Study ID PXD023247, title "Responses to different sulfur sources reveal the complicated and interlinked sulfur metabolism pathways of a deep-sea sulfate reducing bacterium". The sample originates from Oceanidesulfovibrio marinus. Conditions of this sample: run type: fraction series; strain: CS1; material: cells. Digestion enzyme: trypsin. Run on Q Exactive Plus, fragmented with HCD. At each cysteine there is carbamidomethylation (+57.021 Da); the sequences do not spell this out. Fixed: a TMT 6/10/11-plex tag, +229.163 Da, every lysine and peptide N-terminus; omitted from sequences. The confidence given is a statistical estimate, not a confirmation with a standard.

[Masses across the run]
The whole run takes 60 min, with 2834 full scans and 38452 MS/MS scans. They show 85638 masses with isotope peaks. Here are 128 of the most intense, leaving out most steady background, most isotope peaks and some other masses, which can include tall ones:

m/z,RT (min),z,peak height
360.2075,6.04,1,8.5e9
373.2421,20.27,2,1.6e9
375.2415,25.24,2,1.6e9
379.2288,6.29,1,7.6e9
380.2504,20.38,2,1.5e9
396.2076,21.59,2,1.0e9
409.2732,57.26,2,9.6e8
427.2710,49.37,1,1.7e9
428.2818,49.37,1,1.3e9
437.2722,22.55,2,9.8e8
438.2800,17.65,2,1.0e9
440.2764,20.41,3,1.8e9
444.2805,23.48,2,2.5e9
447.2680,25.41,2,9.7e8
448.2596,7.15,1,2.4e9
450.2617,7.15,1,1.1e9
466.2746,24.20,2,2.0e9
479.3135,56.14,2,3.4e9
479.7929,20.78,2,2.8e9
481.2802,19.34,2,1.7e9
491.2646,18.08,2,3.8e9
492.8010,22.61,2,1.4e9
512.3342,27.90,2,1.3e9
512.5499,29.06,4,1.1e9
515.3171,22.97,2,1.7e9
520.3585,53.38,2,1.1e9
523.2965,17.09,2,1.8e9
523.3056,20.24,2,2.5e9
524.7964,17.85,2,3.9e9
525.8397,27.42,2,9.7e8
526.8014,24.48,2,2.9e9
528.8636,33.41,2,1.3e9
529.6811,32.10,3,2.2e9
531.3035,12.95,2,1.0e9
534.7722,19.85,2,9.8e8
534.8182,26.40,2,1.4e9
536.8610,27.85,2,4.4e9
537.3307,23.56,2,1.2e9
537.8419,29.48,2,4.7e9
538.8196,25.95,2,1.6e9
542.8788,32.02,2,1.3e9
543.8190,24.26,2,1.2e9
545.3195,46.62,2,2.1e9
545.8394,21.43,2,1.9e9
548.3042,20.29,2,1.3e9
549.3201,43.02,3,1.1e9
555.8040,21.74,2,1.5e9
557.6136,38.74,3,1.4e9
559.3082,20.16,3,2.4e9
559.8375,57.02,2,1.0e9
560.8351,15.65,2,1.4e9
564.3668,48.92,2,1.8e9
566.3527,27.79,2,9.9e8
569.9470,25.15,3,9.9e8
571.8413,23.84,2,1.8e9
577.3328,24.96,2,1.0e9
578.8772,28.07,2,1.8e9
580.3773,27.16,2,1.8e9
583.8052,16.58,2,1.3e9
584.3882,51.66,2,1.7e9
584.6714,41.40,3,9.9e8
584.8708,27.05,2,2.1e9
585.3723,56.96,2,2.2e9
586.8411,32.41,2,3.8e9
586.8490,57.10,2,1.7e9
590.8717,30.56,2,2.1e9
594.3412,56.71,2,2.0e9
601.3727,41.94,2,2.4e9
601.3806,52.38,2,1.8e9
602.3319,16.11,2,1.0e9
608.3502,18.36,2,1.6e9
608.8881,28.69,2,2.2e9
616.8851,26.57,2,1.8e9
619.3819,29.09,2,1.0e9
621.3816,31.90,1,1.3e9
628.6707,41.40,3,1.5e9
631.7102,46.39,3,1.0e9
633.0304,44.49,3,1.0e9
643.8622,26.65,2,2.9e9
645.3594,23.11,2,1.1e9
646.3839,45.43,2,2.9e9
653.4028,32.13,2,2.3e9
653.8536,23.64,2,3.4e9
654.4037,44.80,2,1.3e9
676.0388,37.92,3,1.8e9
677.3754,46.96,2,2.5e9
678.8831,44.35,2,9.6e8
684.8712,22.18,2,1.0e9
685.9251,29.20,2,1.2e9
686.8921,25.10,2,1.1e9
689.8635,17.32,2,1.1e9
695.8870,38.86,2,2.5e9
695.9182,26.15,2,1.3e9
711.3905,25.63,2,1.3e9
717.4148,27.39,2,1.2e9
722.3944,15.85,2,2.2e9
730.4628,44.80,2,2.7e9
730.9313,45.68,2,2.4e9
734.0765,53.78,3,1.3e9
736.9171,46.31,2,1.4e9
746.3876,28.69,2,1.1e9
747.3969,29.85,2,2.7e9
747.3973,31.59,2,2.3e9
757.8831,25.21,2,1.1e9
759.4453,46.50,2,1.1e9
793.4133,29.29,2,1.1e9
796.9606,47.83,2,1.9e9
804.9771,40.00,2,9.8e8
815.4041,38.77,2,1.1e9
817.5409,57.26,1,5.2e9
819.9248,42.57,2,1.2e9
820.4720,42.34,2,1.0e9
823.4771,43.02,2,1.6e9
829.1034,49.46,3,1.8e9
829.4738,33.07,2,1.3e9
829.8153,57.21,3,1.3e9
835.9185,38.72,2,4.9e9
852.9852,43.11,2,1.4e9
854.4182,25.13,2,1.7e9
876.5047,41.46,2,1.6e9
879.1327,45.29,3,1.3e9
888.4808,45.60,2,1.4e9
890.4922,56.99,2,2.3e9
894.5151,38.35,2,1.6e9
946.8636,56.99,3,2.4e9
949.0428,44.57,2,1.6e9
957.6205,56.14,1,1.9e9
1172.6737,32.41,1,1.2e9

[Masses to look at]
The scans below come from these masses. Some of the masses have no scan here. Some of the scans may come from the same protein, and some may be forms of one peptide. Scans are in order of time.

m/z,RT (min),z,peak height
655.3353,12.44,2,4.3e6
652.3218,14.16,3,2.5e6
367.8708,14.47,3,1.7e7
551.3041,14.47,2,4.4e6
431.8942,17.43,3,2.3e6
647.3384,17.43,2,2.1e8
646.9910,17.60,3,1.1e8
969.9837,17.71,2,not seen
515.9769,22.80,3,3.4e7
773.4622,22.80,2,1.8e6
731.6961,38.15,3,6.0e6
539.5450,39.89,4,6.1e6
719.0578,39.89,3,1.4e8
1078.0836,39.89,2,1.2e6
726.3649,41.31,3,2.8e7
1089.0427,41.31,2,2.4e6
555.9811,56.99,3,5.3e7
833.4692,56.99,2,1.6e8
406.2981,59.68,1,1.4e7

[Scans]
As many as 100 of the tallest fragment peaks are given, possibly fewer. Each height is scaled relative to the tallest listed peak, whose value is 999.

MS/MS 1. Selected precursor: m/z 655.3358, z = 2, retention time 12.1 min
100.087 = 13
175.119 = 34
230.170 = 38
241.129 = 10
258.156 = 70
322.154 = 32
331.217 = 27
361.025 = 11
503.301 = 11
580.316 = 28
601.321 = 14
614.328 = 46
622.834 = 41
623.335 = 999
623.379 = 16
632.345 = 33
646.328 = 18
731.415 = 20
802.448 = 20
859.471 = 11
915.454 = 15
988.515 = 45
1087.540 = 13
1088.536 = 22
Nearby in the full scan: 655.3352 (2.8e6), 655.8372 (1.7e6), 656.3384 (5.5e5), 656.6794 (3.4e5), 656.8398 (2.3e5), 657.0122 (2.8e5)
Interpreted peaks: y1 at 175.12, cleaved tag at 230.17, y2-CH4SO at 258.16, y2 at 322.15, b1 at 331.22, b3 at 503.30, b4-H2O at 614.33, precursor-CH4SO^2+ at 623.34, b4 at 632.35, precursor-H2O^2+ at 646.33, b5 at 731.42, b6 at 802.45, b7 at 859.47, y9-CH4SO at 915.45, b8 at 988.52
Top candidate: TTAEVAGEM[+15.9949]R
Conf.: confident

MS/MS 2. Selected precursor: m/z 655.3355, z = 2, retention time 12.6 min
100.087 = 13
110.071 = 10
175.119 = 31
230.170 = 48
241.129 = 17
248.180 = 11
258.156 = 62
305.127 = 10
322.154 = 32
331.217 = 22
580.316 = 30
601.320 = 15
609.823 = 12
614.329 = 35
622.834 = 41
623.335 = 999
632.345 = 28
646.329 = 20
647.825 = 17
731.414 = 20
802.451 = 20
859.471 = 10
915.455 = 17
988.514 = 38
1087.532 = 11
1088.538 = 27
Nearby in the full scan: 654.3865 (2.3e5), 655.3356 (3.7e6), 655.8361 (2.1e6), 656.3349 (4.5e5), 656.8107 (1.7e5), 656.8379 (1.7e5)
Same precursor as scan 1. Recurring here: scan 1's b1, b4, b5, b6, b7, b8, y1 and y2.
Interpreted peaks: y1 at 175.12, cleaved tag at 230.17, y2-CH4SO at 258.16, y2-NH3 at 305.13, y2 at 322.15, b1 at 331.22, b4-H2O at 614.33, precursor-CH4SO^2+ at 623.34, b4 at 632.35, precursor-H2O^2+ at 646.33, b5 at 731.41, b6 at 802.45, b7 at 859.47, y9-CH4SO at 915.46, b8 at 988.51
Top candidate: TTAEVAGEM[+15.9949]R
Conf.: confident

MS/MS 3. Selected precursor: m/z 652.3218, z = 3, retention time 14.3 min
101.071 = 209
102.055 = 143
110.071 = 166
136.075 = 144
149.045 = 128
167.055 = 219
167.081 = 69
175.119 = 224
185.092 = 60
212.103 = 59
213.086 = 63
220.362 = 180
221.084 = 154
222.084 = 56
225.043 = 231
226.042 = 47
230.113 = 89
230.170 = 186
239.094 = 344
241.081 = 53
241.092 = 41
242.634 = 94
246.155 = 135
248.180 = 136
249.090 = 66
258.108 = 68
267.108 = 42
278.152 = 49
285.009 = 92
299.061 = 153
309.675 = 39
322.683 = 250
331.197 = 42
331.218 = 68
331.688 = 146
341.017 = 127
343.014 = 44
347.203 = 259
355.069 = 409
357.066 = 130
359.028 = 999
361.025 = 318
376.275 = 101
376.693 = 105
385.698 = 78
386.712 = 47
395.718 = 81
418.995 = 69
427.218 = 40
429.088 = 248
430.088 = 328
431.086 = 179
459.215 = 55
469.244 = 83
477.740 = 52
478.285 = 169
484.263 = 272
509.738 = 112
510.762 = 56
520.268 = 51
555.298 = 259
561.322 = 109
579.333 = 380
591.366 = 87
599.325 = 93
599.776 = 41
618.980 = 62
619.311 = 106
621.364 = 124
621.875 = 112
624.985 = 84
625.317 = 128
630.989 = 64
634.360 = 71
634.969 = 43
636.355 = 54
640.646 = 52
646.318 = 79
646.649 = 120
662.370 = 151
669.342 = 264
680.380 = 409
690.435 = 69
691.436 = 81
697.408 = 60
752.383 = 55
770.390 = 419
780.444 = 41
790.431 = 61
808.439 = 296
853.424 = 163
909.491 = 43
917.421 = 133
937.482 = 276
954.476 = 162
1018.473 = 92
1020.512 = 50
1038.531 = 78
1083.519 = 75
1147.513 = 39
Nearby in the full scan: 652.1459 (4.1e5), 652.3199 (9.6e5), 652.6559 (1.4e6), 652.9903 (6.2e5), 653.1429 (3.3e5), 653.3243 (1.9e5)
Interpreted peaks: immonium Q at 101.07, immonium E at 102.06, immonium H at 110.07, y1 at 175.12, cleaved tag at 230.17, y4^2+ at 242.63, y2 at 246.16, y5^2+ at 278.15, b1 at 331.22, y3 at 347.20, y7-H2O^2+ at 376.69, y7^2+ at 385.70, y8-CH4SO^2+ at 427.22, y8^2+ at 459.22, y9-CH4SO^2+ at 477.74, b2 at 478.29, y4 at 484.26, y9^2+ at 509.74, y5 at 555.30, b3-H2O at 561.32, b3 at 579.33, precursor-CH4SO^3+ at 630.99, precursor-H2O^3+ at 646.32, precursor-NH3^3+ at 646.65, b4-H2O at 662.37, y6 at 669.34, b4 at 680.38, y7-H2O at 752.38, y7 at 770.39, a5 at 780.44, b5-H2O at 790.43, b5 at 808.44, y8-CH4SO at 853.42, a6 at 909.49, y8 at 917.42, b6 at 937.48, y9-CH4SO at 954.48, y9 at 1018.47, b7-H2O at 1020.51, b7 at 1038.53, y10-CH4SO at 1083.52, y10 at 1147.51
Top candidate: TFTTQETM[+15.9949]TNAHTAR
Conf.: confident

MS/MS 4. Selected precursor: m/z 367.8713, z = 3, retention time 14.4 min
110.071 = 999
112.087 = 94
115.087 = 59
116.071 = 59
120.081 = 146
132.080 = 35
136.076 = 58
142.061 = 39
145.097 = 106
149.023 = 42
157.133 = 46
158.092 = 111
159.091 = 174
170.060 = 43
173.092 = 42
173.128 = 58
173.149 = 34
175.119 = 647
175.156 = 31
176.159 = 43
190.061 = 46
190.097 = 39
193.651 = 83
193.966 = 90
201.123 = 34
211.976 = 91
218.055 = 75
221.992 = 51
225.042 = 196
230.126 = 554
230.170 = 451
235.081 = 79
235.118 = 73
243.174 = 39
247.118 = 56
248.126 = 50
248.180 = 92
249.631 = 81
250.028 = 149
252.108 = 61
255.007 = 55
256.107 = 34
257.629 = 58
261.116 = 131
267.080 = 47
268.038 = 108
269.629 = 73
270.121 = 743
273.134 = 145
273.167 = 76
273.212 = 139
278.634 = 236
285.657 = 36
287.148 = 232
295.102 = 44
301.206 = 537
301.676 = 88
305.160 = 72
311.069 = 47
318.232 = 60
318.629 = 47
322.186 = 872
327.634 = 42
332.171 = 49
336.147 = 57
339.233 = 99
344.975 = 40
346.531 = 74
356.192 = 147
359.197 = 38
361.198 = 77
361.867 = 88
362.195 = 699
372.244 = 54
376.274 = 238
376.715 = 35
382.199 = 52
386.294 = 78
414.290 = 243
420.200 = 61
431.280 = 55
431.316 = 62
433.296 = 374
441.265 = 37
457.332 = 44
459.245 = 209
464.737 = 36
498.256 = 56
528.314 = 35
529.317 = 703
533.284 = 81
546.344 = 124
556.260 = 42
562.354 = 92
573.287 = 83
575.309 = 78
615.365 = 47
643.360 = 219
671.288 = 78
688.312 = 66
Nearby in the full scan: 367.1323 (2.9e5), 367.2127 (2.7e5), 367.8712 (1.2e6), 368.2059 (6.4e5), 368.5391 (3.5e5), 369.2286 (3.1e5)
Interpreted peaks: immonium H at 110.07, immonium R-NH3 at 112.09, immonium F at 120.08, y1-NH3 at 158.09, y1 at 175.12, y3^2+ at 230.13, cleaved tag at 230.17, internal-NH at 252.11, a1 at 273.21, y4-NH3^2+ at 278.63, y4^2+ at 287.15, b1 at 301.21, y2-NH3 at 305.16, y2 at 322.19, y5-NH3^2+ at 336.15, precursor-H2O^3+ at 361.87, precursor-NH3^3+ at 362.20, b5-NH3^2+ at 382.20, a2 at 386.29, b2 at 414.29, y3 at 459.25, b3 at 529.32, y4-NH3 at 556.26, y4 at 573.29, a4 at 615.37, b4 at 643.36, y5-NH3 at 671.29, y5 at 688.31
Top candidate: AIDNHFR
Conf.: confident

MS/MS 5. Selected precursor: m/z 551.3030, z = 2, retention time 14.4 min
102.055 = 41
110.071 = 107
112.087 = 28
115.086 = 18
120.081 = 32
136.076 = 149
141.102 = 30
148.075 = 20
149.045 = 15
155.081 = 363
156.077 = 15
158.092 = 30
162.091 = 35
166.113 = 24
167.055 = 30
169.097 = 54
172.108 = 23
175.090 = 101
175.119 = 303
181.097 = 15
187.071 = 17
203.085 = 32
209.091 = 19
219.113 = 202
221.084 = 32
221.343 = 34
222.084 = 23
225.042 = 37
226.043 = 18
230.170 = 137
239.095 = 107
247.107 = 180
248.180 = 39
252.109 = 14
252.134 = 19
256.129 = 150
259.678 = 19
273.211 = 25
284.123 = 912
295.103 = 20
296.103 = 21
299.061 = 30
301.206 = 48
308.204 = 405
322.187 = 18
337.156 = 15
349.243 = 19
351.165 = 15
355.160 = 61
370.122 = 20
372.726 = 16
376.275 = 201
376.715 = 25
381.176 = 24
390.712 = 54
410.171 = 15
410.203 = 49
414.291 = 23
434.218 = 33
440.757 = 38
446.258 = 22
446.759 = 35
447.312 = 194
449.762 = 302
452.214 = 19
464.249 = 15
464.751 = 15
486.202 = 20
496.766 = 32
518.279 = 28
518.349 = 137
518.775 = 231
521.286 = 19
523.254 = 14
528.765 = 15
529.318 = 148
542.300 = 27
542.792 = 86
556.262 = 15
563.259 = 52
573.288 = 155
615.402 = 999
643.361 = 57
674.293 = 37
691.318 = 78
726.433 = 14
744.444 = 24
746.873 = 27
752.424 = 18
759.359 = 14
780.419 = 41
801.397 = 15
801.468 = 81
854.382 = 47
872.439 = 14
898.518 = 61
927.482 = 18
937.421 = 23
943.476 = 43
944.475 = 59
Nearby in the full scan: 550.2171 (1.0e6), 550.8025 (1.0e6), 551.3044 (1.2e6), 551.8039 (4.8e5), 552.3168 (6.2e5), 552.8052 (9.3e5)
The same neutral mass as scan 4, in a different charge state and at about the same time. Recurring here: that scan's b1, b2, b3, b4, y1, y2 and y4.
Interpreted peaks: immonium H at 110.07, immonium R-NH3 at 112.09, immonium F at 120.08, y1-NH3 at 158.09, y1 at 175.12, cleaved tag at 230.17, a1 at 273.21, b1 at 301.21, y2 at 322.19, b5^2+ at 390.71, b2 at 414.29, b6^2+ at 464.25, b6^2+ 13C at 464.75, b3 at 529.32, precursor-H2O^2+ at 542.30, precursor-NH3^2+ at 542.79, y4-NH3 at 556.26, y4 at 573.29, b4 at 643.36, a5 at 752.42, b5 at 780.42, y6 at 801.40, b6 at 927.48
Top candidate: AIDNHFR
Conf.: leaning

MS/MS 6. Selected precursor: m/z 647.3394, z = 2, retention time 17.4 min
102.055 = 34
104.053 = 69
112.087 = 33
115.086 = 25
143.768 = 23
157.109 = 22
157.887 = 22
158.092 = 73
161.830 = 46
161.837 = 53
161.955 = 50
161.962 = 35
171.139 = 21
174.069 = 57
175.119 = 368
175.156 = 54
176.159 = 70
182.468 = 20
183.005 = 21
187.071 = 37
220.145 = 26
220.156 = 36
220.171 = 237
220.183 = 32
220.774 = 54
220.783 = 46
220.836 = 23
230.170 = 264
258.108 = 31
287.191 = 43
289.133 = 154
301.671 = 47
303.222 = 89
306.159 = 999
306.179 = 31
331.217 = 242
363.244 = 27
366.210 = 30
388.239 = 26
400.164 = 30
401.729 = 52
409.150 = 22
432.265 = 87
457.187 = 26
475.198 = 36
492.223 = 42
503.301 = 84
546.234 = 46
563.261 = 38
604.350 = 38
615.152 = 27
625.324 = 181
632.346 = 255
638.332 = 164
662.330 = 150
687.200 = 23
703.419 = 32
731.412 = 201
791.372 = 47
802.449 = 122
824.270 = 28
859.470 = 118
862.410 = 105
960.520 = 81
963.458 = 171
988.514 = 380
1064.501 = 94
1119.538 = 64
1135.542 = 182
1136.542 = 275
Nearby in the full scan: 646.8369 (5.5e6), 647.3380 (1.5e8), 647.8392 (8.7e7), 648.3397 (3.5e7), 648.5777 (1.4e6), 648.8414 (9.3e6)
Relative to scan 2, the neutral mass is about 15.99 Da lighter. Recurring here: that scan's b1, b4, b5, b6, b7, b8 and y1. Moved by the same mass: scan 2's y2 to 306.16.
Interpreted peaks: immonium E at 102.06, immonium M at 104.05, immonium R-NH3 at 112.09, y1-H2O at 157.11, y1-NH3 at 158.09, y1 at 175.12, internal-GE at 187.07, cleaved tag at 230.17, internal-AGE at 258.11, y2-NH3 at 289.13, a1 at 303.22, y2 at 306.16, b1 at 331.22, b2 at 432.27, y4-NH3 at 475.20, y4 at 492.22, b3 at 503.30, y5-NH3 at 546.23, y5 at 563.26, a4 at 604.35, b4 at 632.35, precursor-H2O^2+ at 638.33, y6 at 662.33, a5 at 703.42, b5 at 731.41, y7 at 791.37, b6 at 802.45, b7 at 859.47, y8 at 862.41, a8 at 960.52, y9 at 963.46, b8 at 988.51
Top candidate: TTAEVAGEMR
Conf.: confident

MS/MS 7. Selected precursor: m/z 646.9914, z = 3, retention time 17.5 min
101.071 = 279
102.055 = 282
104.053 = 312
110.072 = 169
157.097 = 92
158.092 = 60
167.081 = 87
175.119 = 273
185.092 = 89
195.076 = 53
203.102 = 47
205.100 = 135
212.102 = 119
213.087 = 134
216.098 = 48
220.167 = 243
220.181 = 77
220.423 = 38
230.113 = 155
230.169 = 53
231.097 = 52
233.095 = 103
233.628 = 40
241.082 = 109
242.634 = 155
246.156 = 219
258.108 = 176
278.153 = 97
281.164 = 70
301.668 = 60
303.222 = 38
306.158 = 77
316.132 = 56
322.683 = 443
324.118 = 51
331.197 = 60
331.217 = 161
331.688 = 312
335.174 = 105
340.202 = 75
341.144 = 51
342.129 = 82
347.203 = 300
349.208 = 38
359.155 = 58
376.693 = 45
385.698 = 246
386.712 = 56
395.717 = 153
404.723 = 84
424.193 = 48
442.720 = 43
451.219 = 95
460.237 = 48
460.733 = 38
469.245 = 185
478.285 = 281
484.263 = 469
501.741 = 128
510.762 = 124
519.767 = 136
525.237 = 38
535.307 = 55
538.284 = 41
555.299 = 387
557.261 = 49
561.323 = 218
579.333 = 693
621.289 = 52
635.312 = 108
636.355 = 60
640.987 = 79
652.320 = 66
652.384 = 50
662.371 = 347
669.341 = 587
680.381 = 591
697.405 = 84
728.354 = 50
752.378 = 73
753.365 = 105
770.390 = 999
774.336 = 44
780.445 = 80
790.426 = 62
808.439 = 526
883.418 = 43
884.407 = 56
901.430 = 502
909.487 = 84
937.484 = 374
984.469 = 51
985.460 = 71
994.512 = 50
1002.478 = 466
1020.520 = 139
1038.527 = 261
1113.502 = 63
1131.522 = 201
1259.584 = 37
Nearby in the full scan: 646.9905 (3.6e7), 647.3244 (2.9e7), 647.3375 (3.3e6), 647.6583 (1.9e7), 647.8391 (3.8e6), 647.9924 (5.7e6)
Relative to scan 3, the neutral mass is about 15.99 Da lighter. Shared peaks include that scan's y3, y4, y4^2+, y5, y5^2+, y6, y7 and y7^2+. Shifted by that mass, divided by the ion's charge: scan 3's y8 to 901.43, y8^2+ to 451.22, y9 to 1002.48, y9^2+ to 501.74, y10 to 1131.52.
Interpreted peaks: immonium Q at 101.07, immonium E at 102.06, immonium M at 104.05, immonium H at 110.07, y1-NH3 at 158.09, y1 at 175.12, internal-TT-H2O at 185.09, internal-TT at 203.10, internal-TM-CO at 205.10, internal-TQ-H2O at 212.10, internal-ET-H2O at 213.09, internal-TN at 216.10, internal-TQ at 230.11, cleaved tag at 230.17, internal-ET at 231.10, internal-TM at 233.10, y4-H2O^2+ at 233.63, y4^2+ at 242.63, y2 at 246.16, internal-QE at 258.11, y5^2+ at 278.15, a1 at 303.22, b1 at 331.22, y6^2+ at 335.17, internal-TQE-H2O at 341.14, y3 at 347.20, internal-TQE at 359.16, y7-H2O^2+ at 376.69, y7^2+ at 385.70, internal-TNAH at 424.19, y8^2+ at 451.22, b2 at 478.29, y4 at 484.26, y9^2+ at 501.74, y5 at 555.30, y10-H2O^2+ at 557.26, b3-H2O at 561.32, b3 at 579.33, y11-H2O^2+ at 621.29, precursor-H2O^3+ at 640.99, y6-NH3 at 652.32, a4 at 652.38, b4-H2O at 662.37, y6 at 669.34, b4 at 680.38, y7-H2O at 752.38, y7-NH3 at 753.37, y7 at 770.39, a5 at 780.45, b5-H2O at 790.43, b5 at 808.44, y8-H2O at 883.42, y8-NH3 at 884.41, y8 at 901.43, a6 at 909.49, b6 at 937.48, y9-H2O at 984.47, y9 at 1002.48, b7-H2O at 1020.52, b7 at 1038.53, y10-H2O at 1113.50, y10 at 1131.52, y11 at 1259.58
Top candidate: TFTTQETMTNAHTAR
Conf.: confident

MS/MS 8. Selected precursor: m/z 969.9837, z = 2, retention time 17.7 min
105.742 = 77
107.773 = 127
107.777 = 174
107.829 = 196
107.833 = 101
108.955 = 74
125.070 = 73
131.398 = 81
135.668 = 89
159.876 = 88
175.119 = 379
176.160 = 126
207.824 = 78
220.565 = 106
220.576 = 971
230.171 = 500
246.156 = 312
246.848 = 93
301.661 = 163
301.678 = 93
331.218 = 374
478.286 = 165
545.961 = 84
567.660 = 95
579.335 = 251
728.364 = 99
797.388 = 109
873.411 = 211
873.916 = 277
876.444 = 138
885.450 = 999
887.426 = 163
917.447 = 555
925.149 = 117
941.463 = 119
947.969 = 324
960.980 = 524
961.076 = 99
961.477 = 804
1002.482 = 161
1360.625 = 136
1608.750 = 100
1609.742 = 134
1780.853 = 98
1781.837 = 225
Same neutral mass as scan 7, at another charge and at about the same time. Recurring here: scan 7's b1, b2, b3, y1, y2 and y9.
Interpreted peaks: y1 at 175.12, cleaved tag at 230.17, y2 at 246.16, b1 at 331.22, b2 at 478.29, b3 at 579.34, b14-H2O^2+ at 873.92, precursor-H2O^2+ at 960.98, precursor-NH3^2+ at 961.48, y9 at 1002.48, y12 at 1360.63, y14 at 1608.75, y14 13C at 1609.74
Top candidate: TFTTQETMTNAHTAR
Conf.: fairly confident

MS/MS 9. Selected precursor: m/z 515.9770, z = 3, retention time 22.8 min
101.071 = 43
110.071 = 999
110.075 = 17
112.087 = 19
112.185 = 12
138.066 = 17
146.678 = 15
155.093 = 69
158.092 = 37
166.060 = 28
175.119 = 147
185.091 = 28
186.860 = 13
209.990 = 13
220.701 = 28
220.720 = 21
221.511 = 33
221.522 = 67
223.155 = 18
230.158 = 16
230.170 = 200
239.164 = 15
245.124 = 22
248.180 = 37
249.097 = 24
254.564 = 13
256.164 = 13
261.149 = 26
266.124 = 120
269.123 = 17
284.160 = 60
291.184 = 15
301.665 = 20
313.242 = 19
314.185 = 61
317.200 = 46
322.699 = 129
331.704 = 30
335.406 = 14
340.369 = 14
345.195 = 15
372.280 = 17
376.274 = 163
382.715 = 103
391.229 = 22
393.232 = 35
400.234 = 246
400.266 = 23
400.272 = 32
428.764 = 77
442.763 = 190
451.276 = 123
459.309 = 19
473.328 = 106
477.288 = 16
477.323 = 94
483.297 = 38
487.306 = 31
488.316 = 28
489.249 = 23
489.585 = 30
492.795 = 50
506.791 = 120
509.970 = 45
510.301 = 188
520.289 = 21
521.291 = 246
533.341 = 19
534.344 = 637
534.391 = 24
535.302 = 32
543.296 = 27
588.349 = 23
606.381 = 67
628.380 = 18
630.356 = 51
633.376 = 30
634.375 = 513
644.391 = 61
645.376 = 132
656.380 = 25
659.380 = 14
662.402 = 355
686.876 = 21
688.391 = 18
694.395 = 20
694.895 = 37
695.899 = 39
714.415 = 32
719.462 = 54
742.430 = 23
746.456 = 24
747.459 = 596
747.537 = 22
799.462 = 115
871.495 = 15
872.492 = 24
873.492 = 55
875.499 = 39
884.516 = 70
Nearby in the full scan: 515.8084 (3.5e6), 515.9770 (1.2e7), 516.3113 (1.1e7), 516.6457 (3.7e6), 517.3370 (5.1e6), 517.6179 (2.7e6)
Interpreted peaks: immonium Q at 101.07, immonium H at 110.07, y2-H2O^2+ at 230.16, cleaved tag at 230.17, y2^2+ at 239.16, internal-HQ at 266.12, y4-H2O^2+ at 322.70, y4^2+ at 331.70, y1 at 376.27, y5-H2O^2+ at 391.23, b1 at 393.23, y5^2+ at 400.23, b5^2+ at 442.76, y2-H2O at 459.31, y2 at 477.32, b6^2+ at 506.79, precursor-H2O^3+ at 509.97, precursor-NH3^3+ at 510.30, b2 at 521.29, y3 at 534.34, b7^2+ at 535.30, a3 at 606.38, b3 at 634.38, y4-H2O at 644.39, y4-NH3 at 645.38, y4 at 662.40, a4 at 719.46, b4 at 747.46, y5 at 799.46, b5 at 884.52
Top candidate: YQLIHQGTK
Conf.: confident

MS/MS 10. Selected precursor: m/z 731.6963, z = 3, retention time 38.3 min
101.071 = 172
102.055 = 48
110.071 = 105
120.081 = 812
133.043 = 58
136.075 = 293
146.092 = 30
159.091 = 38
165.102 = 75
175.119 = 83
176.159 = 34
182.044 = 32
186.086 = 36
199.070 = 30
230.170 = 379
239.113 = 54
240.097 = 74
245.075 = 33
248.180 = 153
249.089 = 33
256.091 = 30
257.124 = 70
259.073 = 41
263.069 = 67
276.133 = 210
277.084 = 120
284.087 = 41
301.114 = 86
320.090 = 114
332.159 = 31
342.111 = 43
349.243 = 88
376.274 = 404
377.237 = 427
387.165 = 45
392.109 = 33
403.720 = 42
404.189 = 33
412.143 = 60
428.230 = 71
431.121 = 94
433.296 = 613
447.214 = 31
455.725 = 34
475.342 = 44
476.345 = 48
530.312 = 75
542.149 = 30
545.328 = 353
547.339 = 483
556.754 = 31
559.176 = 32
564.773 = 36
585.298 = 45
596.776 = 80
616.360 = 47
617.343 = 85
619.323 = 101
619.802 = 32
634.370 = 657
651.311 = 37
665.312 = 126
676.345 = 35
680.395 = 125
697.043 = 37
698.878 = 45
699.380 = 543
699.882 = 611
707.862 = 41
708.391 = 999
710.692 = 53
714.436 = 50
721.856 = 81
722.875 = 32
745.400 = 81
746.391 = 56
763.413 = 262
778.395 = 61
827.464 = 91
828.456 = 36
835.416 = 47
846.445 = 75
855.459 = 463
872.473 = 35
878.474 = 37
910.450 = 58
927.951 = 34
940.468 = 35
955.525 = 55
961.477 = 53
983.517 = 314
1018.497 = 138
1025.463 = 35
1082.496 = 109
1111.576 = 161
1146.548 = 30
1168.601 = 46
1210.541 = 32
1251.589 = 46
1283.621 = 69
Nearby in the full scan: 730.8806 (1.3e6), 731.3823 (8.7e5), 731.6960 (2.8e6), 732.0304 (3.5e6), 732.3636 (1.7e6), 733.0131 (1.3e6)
Interpreted peaks: immonium Q at 101.07, immonium E at 102.06, immonium F at 120.08, immonium Y at 136.08, internal-QG at 186.09, cleaved tag at 230.17, internal-M[+15.9949]E-CO at 249.09, internal-QQ at 257.12, internal-M[+15.9949]E-H2O at 259.07, internal-DM[+15.9949] at 263.07, internal-FQ at 276.13, internal-M[+15.9949]E at 277.08, internal-QGD at 301.11, internal-GDM[+15.9949] at 320.09, internal-PAY at 332.16, a1 at 349.24, y1 at 376.27, b1 at 377.24, internal-DM[+15.9949]E at 392.11, internal-FQQ at 404.19, y2 at 433.30, y6-NH3^2+ at 447.21, y6^2+ at 455.73, y3-NH3 at 530.31, b3 at 545.33, y3 at 547.34, y9-H2O^2+ at 596.78, y4-H2O at 616.36, y4-NH3 at 617.34, y4 at 634.37, a4 at 680.40, b4 at 708.39, y5-H2O at 745.40, y5-NH3 at 746.39, y5 at 763.41, a5 at 827.46, y6-CH4SO at 846.45, b5 at 855.46, y6 at 910.45, a6 at 955.53, y7-CH4SO at 961.48, b6 at 983.52, y8-CH4SO at 1018.50, y8 at 1082.50, b7 at 1111.58, y9-CH4SO at 1146.55, b8 at 1168.60, b9 at 1283.62
Top candidate: FPAYFQQGDM[+15.9949]ESNGK
Conf.: confident

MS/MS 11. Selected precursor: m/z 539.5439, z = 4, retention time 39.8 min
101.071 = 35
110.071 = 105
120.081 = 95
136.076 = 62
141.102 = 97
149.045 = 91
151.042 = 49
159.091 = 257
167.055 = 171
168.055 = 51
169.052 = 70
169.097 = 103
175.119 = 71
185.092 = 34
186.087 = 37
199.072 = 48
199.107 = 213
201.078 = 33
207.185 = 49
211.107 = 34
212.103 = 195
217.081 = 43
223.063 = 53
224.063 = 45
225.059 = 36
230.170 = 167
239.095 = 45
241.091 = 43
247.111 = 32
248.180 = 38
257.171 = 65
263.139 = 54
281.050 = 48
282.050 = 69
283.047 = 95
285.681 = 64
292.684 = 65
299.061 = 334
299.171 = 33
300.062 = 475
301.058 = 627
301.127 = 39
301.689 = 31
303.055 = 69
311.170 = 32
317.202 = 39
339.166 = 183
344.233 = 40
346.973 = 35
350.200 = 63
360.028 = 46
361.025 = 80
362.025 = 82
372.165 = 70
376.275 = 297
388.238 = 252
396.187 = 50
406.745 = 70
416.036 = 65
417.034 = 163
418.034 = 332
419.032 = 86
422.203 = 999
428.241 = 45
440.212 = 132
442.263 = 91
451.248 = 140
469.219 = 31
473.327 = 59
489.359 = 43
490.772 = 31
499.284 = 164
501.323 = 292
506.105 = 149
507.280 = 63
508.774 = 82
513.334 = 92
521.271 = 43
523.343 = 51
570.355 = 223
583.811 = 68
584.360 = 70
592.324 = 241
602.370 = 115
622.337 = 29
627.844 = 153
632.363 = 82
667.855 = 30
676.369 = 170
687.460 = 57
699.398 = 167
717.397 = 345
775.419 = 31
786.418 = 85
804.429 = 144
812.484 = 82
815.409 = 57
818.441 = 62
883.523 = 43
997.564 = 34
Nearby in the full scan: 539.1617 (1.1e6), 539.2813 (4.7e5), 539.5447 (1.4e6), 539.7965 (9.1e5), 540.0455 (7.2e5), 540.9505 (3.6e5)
Interpreted peaks: immonium H at 110.07, immonium W at 159.09, cleaved tag at 230.17, y2^2+ at 257.17, y3^2+ at 285.68, internal-NAL at 299.17, b1 at 317.20, y4^2+ at 350.20, internal-AWN at 372.17, y1 at 376.28, b2 at 388.24, y5^2+ at 406.75, y6^2+ at 442.26, y10^3+ at 451.25, internal-PAWN at 469.22, a3 at 473.33, y7-NH3^2+ at 490.77, y7^2+ at 499.28, b3 at 501.32, y2 at 513.33, y3 at 570.36, y8-NH3^2+ at 583.81, b4-H2O at 584.36, y8^2+ at 592.32, b4 at 602.37, y9^2+ at 627.84, y10-NH3^2+ at 667.86, y10^2+ at 676.37, y4 at 699.40, b5 at 717.40, b6-H2O at 786.42, b6 at 804.43, y5 at 812.48, y6 at 883.52, y7 at 997.56
Top candidate: SALTDSPAWNALEGHK
Conf.: confident

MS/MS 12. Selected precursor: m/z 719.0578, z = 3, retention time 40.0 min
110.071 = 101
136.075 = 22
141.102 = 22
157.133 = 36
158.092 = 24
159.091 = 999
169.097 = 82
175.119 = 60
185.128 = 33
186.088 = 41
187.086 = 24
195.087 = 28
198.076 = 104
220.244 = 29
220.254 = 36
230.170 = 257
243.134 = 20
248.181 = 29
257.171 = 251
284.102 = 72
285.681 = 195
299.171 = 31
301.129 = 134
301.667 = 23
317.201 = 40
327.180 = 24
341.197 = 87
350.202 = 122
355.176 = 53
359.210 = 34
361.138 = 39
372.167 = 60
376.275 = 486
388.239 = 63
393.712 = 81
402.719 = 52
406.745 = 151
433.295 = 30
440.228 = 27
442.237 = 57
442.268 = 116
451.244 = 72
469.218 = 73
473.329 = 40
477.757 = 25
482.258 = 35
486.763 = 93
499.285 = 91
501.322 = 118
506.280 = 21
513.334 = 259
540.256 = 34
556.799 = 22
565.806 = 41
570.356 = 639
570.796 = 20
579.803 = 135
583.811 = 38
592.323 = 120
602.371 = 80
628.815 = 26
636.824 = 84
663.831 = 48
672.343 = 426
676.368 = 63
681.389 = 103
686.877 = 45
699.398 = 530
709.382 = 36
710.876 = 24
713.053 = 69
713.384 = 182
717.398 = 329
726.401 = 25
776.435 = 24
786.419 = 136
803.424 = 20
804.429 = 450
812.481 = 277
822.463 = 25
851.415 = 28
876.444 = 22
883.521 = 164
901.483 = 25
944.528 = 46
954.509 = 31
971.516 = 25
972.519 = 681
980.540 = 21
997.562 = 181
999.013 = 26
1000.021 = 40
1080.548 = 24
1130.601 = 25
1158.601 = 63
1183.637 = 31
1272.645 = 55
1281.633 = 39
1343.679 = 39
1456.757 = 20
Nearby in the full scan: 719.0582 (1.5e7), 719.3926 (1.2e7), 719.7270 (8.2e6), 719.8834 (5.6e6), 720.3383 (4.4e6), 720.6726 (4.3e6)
Same neutral mass as scan 11, in a different charge state and at about the same time. Recurring here: that scan's y5, y5^2+, y6, y6^2+, y7, y7^2+, y8^2+ and y10^2+.
Interpreted peaks: immonium H at 110.07, internal-PA-CO at 141.10, internal-AL-CO at 157.13, internal-NA-CO at 158.09, immonium W at 159.09, internal-PA at 169.10, internal-AL at 185.13, internal-NA at 186.09, internal-GH at 195.09, cleaved tag at 230.17, internal-LE at 243.13, y2^2+ at 257.17, y3^2+ at 285.68, internal-NAL at 299.17, internal-WN at 301.13, b1 at 317.20, y4-H2O^2+ at 341.20, y4^2+ at 350.20, internal-PAW at 355.18, internal-AWN at 372.17, y1 at 376.28, b2 at 388.24, y5^2+ at 406.75, y6^2+ at 442.27, internal-PAWN at 469.22, a3 at 473.33, y7^2+ at 499.29, b3 at 501.32, y2 at 513.33, internal-PAWNA at 540.26, y3 at 570.36, y8-NH3^2+ at 583.81, y8^2+ at 592.32, b4 at 602.37, y10^2+ at 676.37, y4-H2O at 681.39, y4 at 699.40, y11-H2O^2+ at 710.88, precursor-H2O^3+ at 713.05, precursor-NH3^3+ at 713.38, b5 at 717.40, a6 at 776.44, b6-H2O at 786.42, b6 at 804.43, y5 at 812.48, y6 at 883.52, b7 at 901.48, a8 at 944.53, b8-H2O at 954.51, b8 at 972.52, y7-NH3 at 980.54, y7 at 997.56, a9 at 1130.60, b9 at 1158.60, y8 at 1183.64, b10 at 1272.65, b11 at 1343.68, b12 at 1456.76
Top candidate: SALTDSPAWNALEGHK
Conf.: confident

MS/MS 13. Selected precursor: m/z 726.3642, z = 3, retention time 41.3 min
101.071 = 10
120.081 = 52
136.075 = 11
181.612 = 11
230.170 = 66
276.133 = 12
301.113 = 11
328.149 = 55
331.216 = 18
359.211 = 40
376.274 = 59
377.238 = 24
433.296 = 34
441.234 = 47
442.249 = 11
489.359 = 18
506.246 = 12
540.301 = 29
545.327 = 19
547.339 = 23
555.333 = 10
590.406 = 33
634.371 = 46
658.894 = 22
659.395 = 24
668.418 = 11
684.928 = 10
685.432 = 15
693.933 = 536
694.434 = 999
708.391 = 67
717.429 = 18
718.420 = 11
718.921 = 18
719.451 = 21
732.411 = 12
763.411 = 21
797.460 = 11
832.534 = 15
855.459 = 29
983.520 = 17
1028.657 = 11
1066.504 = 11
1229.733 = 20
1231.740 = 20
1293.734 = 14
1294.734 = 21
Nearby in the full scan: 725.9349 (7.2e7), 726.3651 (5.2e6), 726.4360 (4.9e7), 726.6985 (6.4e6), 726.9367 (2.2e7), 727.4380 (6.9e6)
Relative to scan 10, the neutral mass is about 16.00 Da lighter. Recurring here: scan 10's b4, b5, b6, y1, y2, y3, y4 and y5. Shifted by that mass: that scan's y8 to 1066.50.
Interpreted peaks: immonium Q at 101.07, immonium F at 120.08, immonium Y at 136.08, cleaved tag at 230.17, y1 at 376.27, b1 at 377.24, y2 at 433.30, b3 at 545.33, y3 at 547.34, y4 at 634.37, b4 at 708.39, y5 at 763.41, b5 at 855.46, b6 at 983.52, y8 at 1066.50
Top candidate: FPAYFQQGDMESNGK
Conf.: confident
Apparently also in the isolation window: EM[+15.9949]LLETLK (2+), giving y2 at 489.36, b2 at 506.25, y3 at 590.41, y4 at 719.45, b4 at 732.41, y5 at 832.53

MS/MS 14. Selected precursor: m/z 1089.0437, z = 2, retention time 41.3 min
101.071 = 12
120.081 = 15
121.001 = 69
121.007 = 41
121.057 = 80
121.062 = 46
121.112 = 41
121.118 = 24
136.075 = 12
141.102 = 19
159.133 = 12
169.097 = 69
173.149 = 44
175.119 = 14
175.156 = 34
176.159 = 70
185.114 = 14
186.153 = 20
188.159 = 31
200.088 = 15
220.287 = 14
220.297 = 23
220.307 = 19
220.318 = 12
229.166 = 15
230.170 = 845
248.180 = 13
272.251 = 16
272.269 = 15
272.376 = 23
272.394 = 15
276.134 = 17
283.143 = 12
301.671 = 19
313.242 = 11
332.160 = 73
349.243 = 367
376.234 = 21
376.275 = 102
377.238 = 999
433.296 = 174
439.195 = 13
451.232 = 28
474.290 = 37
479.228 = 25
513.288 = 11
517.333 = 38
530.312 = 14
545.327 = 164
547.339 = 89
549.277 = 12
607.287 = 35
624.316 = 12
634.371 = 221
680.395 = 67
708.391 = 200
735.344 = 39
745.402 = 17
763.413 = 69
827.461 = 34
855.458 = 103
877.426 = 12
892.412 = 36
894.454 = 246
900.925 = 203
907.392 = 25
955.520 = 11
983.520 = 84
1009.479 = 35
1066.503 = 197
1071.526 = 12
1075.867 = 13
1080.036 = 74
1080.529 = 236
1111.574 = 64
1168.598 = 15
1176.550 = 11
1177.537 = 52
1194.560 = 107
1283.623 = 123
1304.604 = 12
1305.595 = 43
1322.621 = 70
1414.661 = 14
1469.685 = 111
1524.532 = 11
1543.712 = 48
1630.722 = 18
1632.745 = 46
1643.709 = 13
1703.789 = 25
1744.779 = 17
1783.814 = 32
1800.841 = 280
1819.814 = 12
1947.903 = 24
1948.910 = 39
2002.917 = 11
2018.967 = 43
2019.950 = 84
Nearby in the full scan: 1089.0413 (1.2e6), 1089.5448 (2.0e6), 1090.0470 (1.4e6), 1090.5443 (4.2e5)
The same neutral mass as scan 13, in a different charge state and at about the same time. Recurring here: that scan's b5, b6, y1, y2, y3, y4, y5 and y8.
Interpreted peaks: immonium Q at 101.07, immonium F at 120.08, immonium Y at 136.08, internal-PA-CO at 141.10, internal-PA at 169.10, cleaved tag at 230.17, internal-FQ at 276.13, internal-PAY at 332.16, a1 at 349.24, y1 at 376.28, b1 at 377.24, y2 at 433.30, internal-YFQ at 439.20, b2 at 474.29, internal-PAYF at 479.23, a3 at 517.33, y3-NH3 at 530.31, b3 at 545.33, y3 at 547.34, internal-PAYFQ at 607.29, y4 at 634.37, a4 at 680.40, b4 at 708.39, y11^2+ at 735.34, y5-H2O at 745.40, y5 at 763.41, a5 at 827.46, b5 at 855.46, y6-NH3 at 877.43, y14-NH3^2+ at 892.41, y6 at 894.45, y14^2+ at 900.93, a6 at 955.52, b6 at 983.52, y7 at 1009.48, y8 at 1066.50, precursor-H2O^2+ at 1080.04, precursor-NH3^2+ at 1080.53, b7 at 1111.57, b8 at 1168.60, y9-H2O at 1176.55, y9-NH3 at 1177.54, y9 at 1194.56, b9 at 1283.62, y10-H2O at 1304.60, y10-NH3 at 1305.60, y10 at 1322.62, b10 at 1414.66, y11 at 1469.69, b11 at 1543.71, y12 at 1632.75, y13 at 1703.79, b13 at 1744.78, y14 at 1800.84
Top candidate: FPAYFQQGDMESNGK
Conf.: confident

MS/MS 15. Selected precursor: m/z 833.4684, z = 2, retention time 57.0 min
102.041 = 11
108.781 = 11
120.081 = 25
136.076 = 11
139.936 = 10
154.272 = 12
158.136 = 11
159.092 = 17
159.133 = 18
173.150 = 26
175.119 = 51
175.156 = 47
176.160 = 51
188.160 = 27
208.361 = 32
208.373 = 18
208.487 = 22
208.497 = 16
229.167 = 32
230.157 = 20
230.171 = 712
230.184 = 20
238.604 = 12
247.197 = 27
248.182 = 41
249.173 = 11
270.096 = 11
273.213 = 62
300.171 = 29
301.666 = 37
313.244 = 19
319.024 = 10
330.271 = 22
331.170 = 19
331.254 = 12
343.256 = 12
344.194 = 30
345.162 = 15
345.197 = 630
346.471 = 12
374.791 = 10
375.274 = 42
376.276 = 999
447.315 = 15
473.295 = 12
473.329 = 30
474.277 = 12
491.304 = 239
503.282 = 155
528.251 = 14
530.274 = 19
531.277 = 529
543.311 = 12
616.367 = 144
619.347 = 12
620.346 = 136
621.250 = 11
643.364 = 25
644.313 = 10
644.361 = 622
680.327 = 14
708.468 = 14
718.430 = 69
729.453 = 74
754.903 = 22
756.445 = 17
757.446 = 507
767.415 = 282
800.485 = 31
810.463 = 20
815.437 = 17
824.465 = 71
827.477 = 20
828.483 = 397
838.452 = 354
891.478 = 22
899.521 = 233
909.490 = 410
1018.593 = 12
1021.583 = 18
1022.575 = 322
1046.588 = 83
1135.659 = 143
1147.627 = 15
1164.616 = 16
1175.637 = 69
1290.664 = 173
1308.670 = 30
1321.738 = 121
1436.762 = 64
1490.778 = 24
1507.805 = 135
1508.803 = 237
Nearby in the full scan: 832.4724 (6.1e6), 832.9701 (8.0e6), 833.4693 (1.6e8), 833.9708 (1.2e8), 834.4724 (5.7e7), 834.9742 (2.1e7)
Interpreted peaks: immonium F at 120.08, immonium W at 159.09, cleaved tag at 230.17, internal-WL at 300.17, b1 at 345.20, y1 at 376.28, y2-H2O at 473.30, y2-NH3 at 474.28, y2 at 491.30, a2 at 503.28, b2 at 531.28, a3 at 616.37, y3 at 620.35, b3 at 644.36, a4 at 729.45, b4 at 757.45, y4 at 767.42, a5 at 800.49, precursor-H2O^2+ at 824.47, b5 at 828.48, y5 at 838.45, y6-H2O at 891.48, b6 at 899.52, y6 at 909.49, a7 at 1018.59, y7 at 1022.58, b7 at 1046.59, y8 at 1135.66, b8 at 1175.64, b9 at 1290.66, y9 at 1321.74
Top candidate: DWLLAAFEDK
Conf.: confident

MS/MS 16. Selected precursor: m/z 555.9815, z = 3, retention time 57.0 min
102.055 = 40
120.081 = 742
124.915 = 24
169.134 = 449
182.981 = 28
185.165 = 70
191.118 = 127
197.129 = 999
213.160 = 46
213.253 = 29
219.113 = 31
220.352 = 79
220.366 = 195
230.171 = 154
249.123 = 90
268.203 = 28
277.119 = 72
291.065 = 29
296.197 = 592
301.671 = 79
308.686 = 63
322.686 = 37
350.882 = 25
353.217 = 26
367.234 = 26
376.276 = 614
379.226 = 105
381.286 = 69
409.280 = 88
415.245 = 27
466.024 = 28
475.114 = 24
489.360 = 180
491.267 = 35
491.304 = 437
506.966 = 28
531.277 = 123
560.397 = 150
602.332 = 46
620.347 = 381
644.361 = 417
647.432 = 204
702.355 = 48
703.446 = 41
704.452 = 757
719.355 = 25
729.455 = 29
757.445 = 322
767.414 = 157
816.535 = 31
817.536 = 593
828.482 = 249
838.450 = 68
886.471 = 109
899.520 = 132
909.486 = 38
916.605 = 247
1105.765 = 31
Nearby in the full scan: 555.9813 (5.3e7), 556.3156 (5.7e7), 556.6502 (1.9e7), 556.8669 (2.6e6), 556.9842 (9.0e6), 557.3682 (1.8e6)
The same neutral mass as scan 15, at another charge and at about the same time. Recurring here: scan 15's b5, b6, y1, y2, y3, y4, y5 and y6.
Interpreted peaks: immonium E at 102.06, immonium F at 120.08, cleaved tag at 230.17, y3-H2O^2+ at 301.67, y1 at 376.28, y8^3+ at 379.23, y2 at 491.30, b2 at 531.28, y3-H2O at 602.33, y3 at 620.35, b3 at 644.36, a4 at 729.46, b4 at 757.45, y4 at 767.41, b5 at 828.48, y5 at 838.45, b6 at 899.52, y6 at 909.49
Top candidate: DWLLAAFEDK
Conf.: confident

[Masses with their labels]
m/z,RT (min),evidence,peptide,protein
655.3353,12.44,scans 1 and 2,TTAEVAGEM[+15.9949]R,pgi
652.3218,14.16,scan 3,TFTTQETM[+15.9949]TNAHTAR,pgi
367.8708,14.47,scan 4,AIDNHFR,pgi
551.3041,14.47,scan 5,AIDNHFR (uncertain),"pgi, if the peptide is right"
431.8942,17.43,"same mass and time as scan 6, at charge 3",TTAEVAGEMR,pgi
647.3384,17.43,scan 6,TTAEVAGEMR,pgi
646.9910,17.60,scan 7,TFTTQETMTNAHTAR,pgi
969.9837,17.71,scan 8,TFTTQETMTNAHTAR,pgi
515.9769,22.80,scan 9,YQLIHQGTK,pgi
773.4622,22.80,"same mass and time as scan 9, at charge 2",YQLIHQGTK,pgi
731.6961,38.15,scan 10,FPAYFQQGDM[+15.9949]ESNGK,pgi
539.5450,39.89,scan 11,SALTDSPAWNALEGHK,pgi
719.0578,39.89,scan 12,SALTDSPAWNALEGHK,pgi
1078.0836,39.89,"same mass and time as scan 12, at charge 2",SALTDSPAWNALEGHK,pgi
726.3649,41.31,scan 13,FPAYFQQGDMESNGK,pgi
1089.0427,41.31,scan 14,FPAYFQQGDMESNGK,pgi
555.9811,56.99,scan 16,DWLLAAFEDK,pgi
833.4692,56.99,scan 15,DWLLAAFEDK,pgi
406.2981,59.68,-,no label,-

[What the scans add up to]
- Scans 1, 2, 3, 4, 6, 7, 8, 9, 10, 11, 12, 13, 14, 15 and 16: 7 peptides of Glucose-6-phosphate isomerase (pgi, A0ABX6NKC6). These scans cover residues 2-17, 210-234, 300-306, 346-360, 390-398 and 437-446 of its 552 residues. Scan 5 may belong here too.